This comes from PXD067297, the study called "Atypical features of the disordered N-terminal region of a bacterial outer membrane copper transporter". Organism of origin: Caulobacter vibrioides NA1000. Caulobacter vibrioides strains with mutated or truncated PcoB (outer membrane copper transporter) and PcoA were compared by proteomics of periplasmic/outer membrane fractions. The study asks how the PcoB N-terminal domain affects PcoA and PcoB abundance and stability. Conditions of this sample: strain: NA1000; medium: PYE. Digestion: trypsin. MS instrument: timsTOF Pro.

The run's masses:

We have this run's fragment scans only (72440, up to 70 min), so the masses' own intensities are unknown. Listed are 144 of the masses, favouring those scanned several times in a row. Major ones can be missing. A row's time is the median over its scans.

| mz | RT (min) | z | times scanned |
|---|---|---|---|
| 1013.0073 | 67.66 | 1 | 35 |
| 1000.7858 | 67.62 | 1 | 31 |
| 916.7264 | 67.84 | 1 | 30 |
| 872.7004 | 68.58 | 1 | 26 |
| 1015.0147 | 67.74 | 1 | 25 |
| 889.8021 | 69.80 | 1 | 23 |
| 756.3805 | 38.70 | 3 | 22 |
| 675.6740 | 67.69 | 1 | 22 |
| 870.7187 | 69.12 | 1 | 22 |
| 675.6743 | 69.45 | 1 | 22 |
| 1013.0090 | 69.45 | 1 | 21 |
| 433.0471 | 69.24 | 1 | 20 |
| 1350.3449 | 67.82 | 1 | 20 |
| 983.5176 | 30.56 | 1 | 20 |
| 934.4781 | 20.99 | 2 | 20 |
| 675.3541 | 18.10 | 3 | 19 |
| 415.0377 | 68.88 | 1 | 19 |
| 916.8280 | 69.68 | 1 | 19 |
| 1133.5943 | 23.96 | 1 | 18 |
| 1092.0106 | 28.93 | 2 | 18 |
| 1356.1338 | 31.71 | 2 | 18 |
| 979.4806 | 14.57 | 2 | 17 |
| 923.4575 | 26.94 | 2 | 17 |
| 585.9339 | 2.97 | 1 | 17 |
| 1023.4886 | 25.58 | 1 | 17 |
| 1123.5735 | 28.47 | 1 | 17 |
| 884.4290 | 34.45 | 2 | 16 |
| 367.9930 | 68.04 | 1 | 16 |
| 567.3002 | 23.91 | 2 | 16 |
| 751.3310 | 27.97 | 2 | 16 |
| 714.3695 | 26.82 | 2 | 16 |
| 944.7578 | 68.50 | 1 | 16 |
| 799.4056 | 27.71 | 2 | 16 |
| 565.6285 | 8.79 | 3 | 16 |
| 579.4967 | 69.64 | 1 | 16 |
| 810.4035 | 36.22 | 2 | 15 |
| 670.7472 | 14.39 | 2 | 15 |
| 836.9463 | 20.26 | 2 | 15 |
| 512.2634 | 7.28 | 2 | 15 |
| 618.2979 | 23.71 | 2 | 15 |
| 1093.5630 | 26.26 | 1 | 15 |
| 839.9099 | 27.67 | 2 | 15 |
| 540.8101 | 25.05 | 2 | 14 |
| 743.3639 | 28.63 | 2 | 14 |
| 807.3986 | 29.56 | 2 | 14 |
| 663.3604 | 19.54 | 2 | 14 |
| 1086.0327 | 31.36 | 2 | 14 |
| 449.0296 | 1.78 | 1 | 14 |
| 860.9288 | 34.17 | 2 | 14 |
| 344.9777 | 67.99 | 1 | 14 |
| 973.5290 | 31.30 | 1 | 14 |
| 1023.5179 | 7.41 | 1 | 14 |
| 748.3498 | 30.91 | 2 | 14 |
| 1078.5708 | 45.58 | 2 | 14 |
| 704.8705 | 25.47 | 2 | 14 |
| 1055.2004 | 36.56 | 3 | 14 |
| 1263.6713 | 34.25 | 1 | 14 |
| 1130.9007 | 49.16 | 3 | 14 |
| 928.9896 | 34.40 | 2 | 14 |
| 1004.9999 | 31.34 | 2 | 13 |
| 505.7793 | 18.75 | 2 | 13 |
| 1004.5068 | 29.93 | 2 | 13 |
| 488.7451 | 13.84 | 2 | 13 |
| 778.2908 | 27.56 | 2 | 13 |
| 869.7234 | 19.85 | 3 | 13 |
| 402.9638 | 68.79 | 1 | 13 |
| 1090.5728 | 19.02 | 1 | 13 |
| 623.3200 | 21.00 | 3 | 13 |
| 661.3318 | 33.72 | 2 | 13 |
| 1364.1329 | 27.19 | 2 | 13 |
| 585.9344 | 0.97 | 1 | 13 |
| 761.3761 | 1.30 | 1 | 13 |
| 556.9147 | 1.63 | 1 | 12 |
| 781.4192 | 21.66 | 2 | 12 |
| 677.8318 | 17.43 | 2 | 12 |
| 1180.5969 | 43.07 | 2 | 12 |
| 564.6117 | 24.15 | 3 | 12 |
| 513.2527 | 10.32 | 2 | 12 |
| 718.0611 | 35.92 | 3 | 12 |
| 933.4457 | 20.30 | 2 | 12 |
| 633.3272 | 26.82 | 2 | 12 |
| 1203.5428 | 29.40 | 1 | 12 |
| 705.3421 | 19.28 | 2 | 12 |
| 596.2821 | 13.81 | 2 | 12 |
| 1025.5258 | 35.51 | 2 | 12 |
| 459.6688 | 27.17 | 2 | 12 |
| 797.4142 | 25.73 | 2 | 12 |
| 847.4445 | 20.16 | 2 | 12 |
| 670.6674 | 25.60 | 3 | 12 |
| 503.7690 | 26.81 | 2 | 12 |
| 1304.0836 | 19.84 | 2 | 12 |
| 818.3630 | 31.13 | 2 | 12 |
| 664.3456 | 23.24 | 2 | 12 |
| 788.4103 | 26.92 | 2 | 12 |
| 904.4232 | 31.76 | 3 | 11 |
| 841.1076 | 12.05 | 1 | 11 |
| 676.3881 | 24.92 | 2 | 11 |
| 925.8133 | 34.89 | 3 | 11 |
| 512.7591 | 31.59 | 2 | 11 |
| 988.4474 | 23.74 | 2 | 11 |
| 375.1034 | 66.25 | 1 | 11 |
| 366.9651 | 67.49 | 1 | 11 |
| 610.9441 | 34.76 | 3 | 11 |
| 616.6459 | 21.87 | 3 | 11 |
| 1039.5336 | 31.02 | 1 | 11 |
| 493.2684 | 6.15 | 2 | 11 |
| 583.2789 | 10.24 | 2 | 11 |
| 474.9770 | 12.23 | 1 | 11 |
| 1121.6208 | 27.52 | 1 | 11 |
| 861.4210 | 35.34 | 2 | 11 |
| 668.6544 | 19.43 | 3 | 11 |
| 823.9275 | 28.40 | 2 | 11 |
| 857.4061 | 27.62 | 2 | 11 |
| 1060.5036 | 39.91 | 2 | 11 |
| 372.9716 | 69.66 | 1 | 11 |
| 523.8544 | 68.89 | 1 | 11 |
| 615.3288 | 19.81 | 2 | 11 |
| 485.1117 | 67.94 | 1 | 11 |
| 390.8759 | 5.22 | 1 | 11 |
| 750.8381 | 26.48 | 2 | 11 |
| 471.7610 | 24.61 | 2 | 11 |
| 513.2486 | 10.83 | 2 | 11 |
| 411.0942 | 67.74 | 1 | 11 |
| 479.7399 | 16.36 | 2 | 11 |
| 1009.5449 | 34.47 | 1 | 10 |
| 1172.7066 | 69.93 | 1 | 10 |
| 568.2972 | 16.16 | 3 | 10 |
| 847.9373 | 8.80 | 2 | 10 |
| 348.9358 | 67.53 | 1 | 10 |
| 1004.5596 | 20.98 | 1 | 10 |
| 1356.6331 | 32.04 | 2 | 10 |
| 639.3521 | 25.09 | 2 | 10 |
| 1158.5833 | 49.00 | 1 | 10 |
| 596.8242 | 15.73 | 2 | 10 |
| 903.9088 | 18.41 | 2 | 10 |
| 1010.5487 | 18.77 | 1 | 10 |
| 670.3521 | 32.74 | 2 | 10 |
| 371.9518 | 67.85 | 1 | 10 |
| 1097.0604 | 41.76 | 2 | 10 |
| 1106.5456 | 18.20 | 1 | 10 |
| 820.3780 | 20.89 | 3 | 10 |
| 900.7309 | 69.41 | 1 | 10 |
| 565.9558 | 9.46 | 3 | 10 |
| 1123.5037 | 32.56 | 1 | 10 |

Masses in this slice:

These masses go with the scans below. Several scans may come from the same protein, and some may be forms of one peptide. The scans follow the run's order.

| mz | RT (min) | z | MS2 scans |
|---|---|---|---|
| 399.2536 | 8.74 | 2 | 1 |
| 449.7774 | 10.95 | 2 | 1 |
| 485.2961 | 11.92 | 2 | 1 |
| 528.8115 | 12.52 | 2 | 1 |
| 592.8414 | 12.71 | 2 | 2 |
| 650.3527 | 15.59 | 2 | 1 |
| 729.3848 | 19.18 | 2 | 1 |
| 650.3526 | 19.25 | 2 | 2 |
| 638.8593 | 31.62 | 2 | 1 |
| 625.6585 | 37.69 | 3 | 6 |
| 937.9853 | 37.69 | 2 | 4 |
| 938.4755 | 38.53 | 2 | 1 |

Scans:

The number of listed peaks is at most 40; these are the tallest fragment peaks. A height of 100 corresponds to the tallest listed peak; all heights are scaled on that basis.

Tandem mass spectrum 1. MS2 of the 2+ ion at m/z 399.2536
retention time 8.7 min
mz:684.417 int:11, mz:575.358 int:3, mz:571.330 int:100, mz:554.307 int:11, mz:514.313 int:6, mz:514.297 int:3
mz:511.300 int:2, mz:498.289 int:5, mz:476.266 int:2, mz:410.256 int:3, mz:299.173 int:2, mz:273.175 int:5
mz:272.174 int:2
Ions assigned:
m/z 272.17: y2
m/z 514.31: y4
m/z 554.31: y5-NH3
m/z 571.33: y5
m/z 684.42: y6
Peptide call: LIGNKPR, almost certain, 99%

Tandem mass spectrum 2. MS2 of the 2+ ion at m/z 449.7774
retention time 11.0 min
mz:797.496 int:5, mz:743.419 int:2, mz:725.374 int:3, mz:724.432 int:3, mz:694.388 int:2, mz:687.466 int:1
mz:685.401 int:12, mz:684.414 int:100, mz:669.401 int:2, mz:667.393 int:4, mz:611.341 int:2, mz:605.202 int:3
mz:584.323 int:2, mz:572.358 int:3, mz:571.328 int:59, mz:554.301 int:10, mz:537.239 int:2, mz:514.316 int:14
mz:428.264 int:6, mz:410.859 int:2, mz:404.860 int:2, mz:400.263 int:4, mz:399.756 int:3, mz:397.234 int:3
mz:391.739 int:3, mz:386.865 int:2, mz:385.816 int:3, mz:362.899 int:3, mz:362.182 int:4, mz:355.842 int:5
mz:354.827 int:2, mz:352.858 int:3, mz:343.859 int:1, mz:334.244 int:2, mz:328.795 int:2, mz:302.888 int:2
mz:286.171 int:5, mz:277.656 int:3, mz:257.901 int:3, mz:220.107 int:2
Compared with scan 1, the neutral mass is about 101.05 Da heavier. Shared peaks include that scan's y4, y5 and y6.
Ions assigned:
m/z 277.66: y5-NH3²⁺
m/z 286.17: y5²⁺
m/z 400.26: y3
m/z 514.32: y4
m/z 554.30: y5-NH3
m/z 571.33: y5
m/z 667.39: y6-NH3
m/z 684.41: y6
m/z 724.43: b7
m/z 797.50: y7
Peptide call: TLIGNKPR, almost certain, 99%

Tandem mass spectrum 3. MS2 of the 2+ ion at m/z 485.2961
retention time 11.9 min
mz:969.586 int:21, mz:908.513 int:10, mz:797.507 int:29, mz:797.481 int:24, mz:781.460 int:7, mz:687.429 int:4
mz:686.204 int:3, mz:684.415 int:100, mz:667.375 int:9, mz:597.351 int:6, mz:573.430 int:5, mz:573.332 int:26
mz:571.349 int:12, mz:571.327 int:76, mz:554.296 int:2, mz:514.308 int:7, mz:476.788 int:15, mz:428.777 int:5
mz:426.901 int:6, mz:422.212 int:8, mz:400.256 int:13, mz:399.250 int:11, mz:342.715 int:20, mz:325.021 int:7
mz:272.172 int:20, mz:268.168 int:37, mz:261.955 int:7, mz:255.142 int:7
Relative to scan 2, this peptide measures about 71.04 Da heavier. Shared peaks include scan 2's y4, y5, y6 and y7.
Ions assigned:
m/z 255.14: y2-NH3
m/z 268.17: b3-H2O
m/z 272.17: y2
m/z 342.72: y6²⁺
m/z 399.25: y7²⁺
m/z 476.79: precursor-NH3²⁺
m/z 514.31: y4
m/z 554.30: y5-NH3
m/z 571.33: y5
m/z 684.42: y6
m/z 797.51: y7
m/z 969.59: precursor
Peptide call: ATLIGNKPR, almost certain, 99%

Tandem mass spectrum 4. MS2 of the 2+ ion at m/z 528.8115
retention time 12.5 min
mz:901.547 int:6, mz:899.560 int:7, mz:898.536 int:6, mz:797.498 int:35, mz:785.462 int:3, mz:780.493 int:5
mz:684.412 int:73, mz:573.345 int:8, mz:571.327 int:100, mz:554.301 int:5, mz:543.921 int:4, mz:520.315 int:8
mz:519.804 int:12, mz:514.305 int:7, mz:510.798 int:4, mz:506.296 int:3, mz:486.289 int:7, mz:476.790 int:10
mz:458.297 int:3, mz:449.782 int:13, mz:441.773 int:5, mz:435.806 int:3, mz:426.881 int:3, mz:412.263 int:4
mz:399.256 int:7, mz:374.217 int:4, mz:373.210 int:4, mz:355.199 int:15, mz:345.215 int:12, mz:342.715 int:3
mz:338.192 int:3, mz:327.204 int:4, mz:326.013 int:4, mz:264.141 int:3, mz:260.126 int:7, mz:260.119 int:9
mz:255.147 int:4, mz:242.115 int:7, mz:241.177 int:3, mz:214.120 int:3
Relative to scan 3, this peptide measures about 87.03 Da heavier. Shared peaks include that scan's y4, y5, y6, y6²⁺, y7 and y7²⁺.
Ions assigned:
m/z 242.12: b3-H2O
m/z 255.15: y2-NH3
m/z 260.13: b3
m/z 342.72: y6²⁺
m/z 345.22: a4
m/z 355.20: b4-H2O
m/z 373.21: b4
m/z 399.26: y7²⁺
m/z 449.78: y8²⁺
m/z 458.30: a5
m/z 476.79: y9-NH3²⁺
m/z 486.29: b5
m/z 514.31: y4
m/z 519.80: precursor-H2O²⁺
m/z 554.30: y5-NH3
m/z 571.33: y5
m/z 684.41: y6
m/z 785.46: b8
m/z 797.50: y7
m/z 898.54: y8
Peptide call: SATLIGNKPR, almost certain, 99%

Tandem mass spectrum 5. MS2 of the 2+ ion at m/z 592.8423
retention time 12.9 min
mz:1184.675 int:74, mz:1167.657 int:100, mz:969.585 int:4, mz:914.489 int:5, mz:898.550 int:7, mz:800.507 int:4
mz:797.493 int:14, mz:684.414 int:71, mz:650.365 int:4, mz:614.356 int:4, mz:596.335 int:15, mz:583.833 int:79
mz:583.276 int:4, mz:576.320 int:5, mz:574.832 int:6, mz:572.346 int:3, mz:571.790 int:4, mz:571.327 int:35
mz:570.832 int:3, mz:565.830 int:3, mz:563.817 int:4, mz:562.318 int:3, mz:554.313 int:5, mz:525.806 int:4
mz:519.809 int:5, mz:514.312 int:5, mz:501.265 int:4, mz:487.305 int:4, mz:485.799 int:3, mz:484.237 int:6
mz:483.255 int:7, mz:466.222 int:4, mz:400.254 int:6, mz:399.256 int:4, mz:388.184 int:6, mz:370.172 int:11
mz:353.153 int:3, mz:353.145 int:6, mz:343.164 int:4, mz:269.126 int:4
Compared with scan 4, the neutral mass is about 128.06 Da heavier. The peaks in common include that scan's y4, y5, y6, y7, y7²⁺ and y8. Moved by the same mass: that scan's b3 to 388.18 (b4 here), b4 to 501.27 (b5 here), b5 to 614.36 (b6 here).
Ions assigned:
m/z 269.13: b3-H2O
m/z 370.17: b4-H2O
m/z 388.18: b4
m/z 399.26: y7²⁺
m/z 483.26: b5-H2O
m/z 484.24: b5-NH3
m/z 501.27: b5
m/z 514.31: y4
m/z 519.81: y10-H2O²⁺
m/z 554.31: y5-NH3
m/z 571.33: y5
m/z 583.83: precursor-H2O²⁺
m/z 596.34: b6-H2O
m/z 614.36: b6
m/z 684.41: y6
m/z 797.49: y7
m/z 898.55: y8
m/z 969.59: y9
m/z 1184.68: precursor
Peptide call: QSATLIGNKPR, almost certain, 99%

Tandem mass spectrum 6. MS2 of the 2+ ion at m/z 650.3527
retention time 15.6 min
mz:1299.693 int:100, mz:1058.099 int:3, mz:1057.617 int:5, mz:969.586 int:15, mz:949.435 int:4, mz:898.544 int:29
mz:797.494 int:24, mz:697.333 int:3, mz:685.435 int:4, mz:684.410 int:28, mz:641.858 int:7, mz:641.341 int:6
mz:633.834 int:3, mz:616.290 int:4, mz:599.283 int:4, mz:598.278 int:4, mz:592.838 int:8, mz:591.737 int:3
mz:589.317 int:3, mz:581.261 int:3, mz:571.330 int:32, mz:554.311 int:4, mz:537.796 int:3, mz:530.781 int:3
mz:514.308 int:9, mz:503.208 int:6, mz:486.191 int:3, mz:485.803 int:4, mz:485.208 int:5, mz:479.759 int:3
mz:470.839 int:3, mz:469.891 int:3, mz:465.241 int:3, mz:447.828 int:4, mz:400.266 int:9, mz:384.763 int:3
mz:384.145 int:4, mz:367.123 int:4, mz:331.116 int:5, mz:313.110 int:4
Compared with scan 5, the neutral mass is about 115.02 Da heavier. Recurring here: scan 5's y4, y5, y6, y7, y8 and y9. Moved by the same mass: scan 5's b4 to 503.21 (b5 here), b5 to 616.29 (b6 here).
Ions assigned:
m/z 313.11: b3-H2O
m/z 384.15: b4-H2O
m/z 400.27: y3
m/z 503.21: b5
m/z 514.31: y4
m/z 554.31: y5-NH3
m/z 571.33: y5
m/z 592.84: y11²⁺
m/z 598.28: b6-H2O
m/z 616.29: b6
m/z 641.34: precursor-H2O²⁺
m/z 684.41: y6
m/z 797.49: y7
m/z 898.54: y8
m/z 969.59: y9
m/z 1299.69: precursor
Peptide call: DQSATLIGNKPR, almost certain, 99%

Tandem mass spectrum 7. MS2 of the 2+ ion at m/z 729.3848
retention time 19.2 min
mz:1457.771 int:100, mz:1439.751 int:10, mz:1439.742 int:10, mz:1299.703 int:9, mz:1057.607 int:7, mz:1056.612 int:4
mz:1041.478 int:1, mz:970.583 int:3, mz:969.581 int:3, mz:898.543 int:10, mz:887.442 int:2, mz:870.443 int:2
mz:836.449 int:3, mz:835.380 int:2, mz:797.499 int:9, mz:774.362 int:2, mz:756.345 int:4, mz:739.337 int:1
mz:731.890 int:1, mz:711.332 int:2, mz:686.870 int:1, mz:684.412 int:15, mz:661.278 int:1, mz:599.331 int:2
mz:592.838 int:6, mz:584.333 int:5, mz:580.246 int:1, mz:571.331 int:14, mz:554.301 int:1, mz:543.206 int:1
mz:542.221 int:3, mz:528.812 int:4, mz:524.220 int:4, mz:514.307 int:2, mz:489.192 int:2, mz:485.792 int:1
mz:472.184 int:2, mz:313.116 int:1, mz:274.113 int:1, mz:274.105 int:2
Compared with scan 6, this peptide measures about 158.06 Da heavier. Shared peaks include scan 6's y4, y5, y6, y7, y8, y9 and y11²⁺. Shifted by that mass: that scan's b5 to 661.28 (b7 here), b6 to 774.36 (b8 here).
Ions assigned:
m/z 274.11: b3
m/z 489.19: b5
m/z 514.31: y4
m/z 528.81: y10²⁺
m/z 542.22: b6-H2O
m/z 543.21: b6-NH3
m/z 554.30: y5-NH3
m/z 571.33: y5
m/z 584.33: y11-NH3²⁺
m/z 592.84: y11²⁺
m/z 661.28: b7
m/z 684.41: y6
m/z 756.35: b8-H2O
m/z 774.36: b8
m/z 797.50: y7
m/z 887.44: b9
m/z 898.54: y8
m/z 969.58: y9
m/z 970.58: y9+i
m/z 1041.48: b11-NH3
m/z 1056.61: y10
m/z 1299.70: y12
m/z 1457.77: precursor
Peptide call: SADQSATLIGNKPR, almost certain, 99%

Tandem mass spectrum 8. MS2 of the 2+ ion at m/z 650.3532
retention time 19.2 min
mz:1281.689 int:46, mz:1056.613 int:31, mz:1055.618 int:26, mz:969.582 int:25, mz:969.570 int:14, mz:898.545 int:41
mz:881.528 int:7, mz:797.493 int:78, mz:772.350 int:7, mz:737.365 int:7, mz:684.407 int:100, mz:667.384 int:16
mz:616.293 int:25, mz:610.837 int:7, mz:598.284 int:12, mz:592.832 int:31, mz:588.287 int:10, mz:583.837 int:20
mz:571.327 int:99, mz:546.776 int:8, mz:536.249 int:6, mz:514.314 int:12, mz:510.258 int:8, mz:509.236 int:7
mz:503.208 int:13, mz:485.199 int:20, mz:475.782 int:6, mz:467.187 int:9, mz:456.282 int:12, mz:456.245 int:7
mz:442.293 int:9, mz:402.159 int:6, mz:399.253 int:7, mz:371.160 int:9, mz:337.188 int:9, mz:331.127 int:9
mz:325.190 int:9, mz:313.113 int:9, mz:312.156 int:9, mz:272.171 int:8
Same precursor as scan 6, but 4 min later. Recurring here: scan 6's b6, y4, y5, y6, y7, y8, y9 and y11²⁺.
Ions assigned:
m/z 272.17: y2
m/z 313.11: b3-H2O
m/z 331.13: b3
m/z 399.25: y7²⁺
m/z 402.16: b4
m/z 485.20: b5-H2O
m/z 503.21: b5
m/z 514.31: y4
m/z 571.33: y5
m/z 583.84: y11-H2O²⁺
m/z 592.83: y11²⁺
m/z 598.28: b6-H2O
m/z 616.29: b6
m/z 667.38: y6-NH3
m/z 684.41: y6
m/z 797.49: y7
m/z 881.53: y8-NH3
m/z 898.55: y8
m/z 969.58: y9
m/z 1056.61: y10
Peptide call: DQSATLIGNKPR, almost certain, 99%

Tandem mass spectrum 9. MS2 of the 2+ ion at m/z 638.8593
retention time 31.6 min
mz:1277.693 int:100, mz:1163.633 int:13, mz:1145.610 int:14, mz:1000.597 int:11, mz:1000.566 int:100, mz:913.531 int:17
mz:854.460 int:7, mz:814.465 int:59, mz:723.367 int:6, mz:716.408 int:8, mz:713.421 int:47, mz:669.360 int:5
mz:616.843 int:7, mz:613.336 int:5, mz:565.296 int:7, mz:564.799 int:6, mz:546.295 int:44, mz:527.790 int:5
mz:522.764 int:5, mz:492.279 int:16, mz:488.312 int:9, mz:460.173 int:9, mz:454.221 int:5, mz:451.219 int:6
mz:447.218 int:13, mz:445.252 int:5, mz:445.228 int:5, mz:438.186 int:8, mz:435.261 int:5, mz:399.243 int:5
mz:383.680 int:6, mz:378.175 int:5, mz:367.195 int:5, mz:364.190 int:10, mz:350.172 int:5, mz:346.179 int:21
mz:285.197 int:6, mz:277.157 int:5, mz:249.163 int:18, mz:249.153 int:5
Ions assigned:
m/z 249.16: a2
m/z 277.16: b2
m/z 346.18: b3-H2O
m/z 350.17: int YSV
m/z 364.19: b3
m/z 445.25: b4-H2O
m/z 451.22: int YSVT
m/z 488.31: y4
m/z 492.28: y9-NH3²⁺
m/z 546.30: b5-H2O
m/z 713.42: y6
m/z 814.47: y7
m/z 913.53: y8
m/z 1000.57: y9
m/z 1145.61: y10-H2O
m/z 1163.63: y10
Peptide call: IYSVTPQVELK, almost certain, 99%

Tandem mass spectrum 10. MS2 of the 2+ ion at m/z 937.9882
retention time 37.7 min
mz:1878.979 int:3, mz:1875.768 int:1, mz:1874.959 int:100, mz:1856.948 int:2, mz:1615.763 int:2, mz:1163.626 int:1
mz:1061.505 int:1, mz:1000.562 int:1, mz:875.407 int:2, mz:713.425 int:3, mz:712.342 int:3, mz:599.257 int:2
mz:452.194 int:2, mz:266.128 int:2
Relative to scan 9, the neutral mass is about 598.26 Da heavier. The peaks in common include scan 9's y6, y9 and y10. Shifted by that mass: that scan's b2 to 875.41 (b7 here).
Ions assigned:
m/z 266.13: b2
m/z 452.19: b4
m/z 599.26: b5
m/z 712.34: b6
m/z 713.43: y6
m/z 875.41: b7
m/z 1000.56: y9
m/z 1061.51: b9
m/z 1163.63: y10
m/z 1615.76: b14
m/z 1874.96: precursor
Peptide call: HQADFIYSVTPQVELK, almost certain, 99%

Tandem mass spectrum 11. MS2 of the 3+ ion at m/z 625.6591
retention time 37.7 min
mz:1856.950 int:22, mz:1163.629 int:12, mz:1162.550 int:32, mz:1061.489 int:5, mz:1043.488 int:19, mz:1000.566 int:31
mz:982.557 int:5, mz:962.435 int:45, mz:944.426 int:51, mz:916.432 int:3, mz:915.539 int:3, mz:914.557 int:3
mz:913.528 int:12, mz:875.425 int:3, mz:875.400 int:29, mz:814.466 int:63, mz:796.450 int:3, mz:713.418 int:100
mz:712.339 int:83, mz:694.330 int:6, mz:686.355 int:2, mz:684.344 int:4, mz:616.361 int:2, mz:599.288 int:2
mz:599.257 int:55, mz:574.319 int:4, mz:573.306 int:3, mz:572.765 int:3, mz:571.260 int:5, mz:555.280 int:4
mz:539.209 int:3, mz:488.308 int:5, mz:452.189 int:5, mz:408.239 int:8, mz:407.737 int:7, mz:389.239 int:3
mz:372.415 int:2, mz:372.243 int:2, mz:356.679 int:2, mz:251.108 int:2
The same neutral mass as scan 10, at another charge and at about the same time. Recurring here: scan 10's b4, b5, b6, b7, y6, y9 and y10.
Ions assigned:
m/z 389.24: y3
m/z 407.74: y7²⁺
m/z 452.19: b4
m/z 488.31: y4
m/z 571.26: a5
m/z 599.26: b5
m/z 616.36: y5
m/z 684.34: a6
m/z 694.33: b12²⁺
m/z 712.34: b6
m/z 713.42: y6
m/z 796.45: y7-H2O
m/z 814.47: y7
m/z 875.40: b7
m/z 913.53: y8
m/z 944.43: b8-H2O
m/z 962.44: b8
m/z 982.56: y9-H2O
m/z 1000.57: y9
m/z 1043.49: b9-H2O
m/z 1162.55: b10
m/z 1163.63: y10
Peptide call: HQADFIYSVTPQVELK, almost certain, 99%

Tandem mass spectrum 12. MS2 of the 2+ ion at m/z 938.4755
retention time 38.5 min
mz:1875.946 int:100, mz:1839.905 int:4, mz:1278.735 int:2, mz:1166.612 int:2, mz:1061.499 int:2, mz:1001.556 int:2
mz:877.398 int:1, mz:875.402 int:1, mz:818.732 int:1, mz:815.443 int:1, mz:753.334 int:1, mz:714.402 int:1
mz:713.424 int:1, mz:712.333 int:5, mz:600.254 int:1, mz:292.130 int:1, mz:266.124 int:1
Relative to scan 10, this peptide measures about 0.97 Da heavier. Shared peaks include scan 10's b2, b6, b7 and b9. Shifted by that mass: scan 10's y6 to 714.40, y9 to 1001.56.
Ions assigned:
m/z 266.12: b2
m/z 712.33: b6
m/z 714.40: y6
m/z 815.44: y7
m/z 875.40: b7
m/z 1001.56: y9
m/z 1061.50: b9
m/z 1875.95: precursor
Peptide call: HQADFIYSVTPQ(deam)VELK, more likely than not, 80%

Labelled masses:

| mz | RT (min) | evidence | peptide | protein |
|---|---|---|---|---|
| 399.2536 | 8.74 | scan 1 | LIGNKPR | TonB-dependent receptor (A0A0H3CB68) |
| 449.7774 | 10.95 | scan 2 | TLIGNKPR | TonB-dependent receptor (A0A0H3CB68) |
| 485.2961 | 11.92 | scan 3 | ATLIGNKPR | TonB-dependent receptor (A0A0H3CB68) |
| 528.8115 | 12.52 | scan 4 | SATLIGNKPR | TonB-dependent receptor (A0A0H3CB68) |
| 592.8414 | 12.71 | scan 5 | QSATLIGNKPR | TonB-dependent receptor (A0A0H3CB68) |
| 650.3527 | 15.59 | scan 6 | DQSATLIGNKPR | TonB-dependent receptor (A0A0H3CB68) |
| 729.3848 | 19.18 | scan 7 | SADQSATLIGNKPR | TonB-dependent receptor (A0A0H3CB68) |
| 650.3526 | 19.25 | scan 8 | DQSATLIGNKPR | TonB-dependent receptor (A0A0H3CB68) |
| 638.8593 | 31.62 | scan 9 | IYSVTPQVELK | TonB-dependent receptor (A0A0H3CB68) |
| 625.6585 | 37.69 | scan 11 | HQADFIYSVTPQVELK | TonB-dependent receptor (A0A0H3CB68) |
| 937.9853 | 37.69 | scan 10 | HQADFIYSVTPQVELK | TonB-dependent receptor (A0A0H3CB68) |
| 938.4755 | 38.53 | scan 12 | HQADFIYSVTPQ(deam)VELK (uncertain) | TonB-dependent receptor (A0A0H3CB68), if the peptide is right |

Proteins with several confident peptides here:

- Scans 1, 2, 3, 4, 5, 6, 7, 8, 9, 10 and 11: 9 peptides of TonB-dependent receptor (CCNA_03248, A0A0H3CB68). These scans cover residues 719-748 of its 837 residues. Scan 12 may belong here too.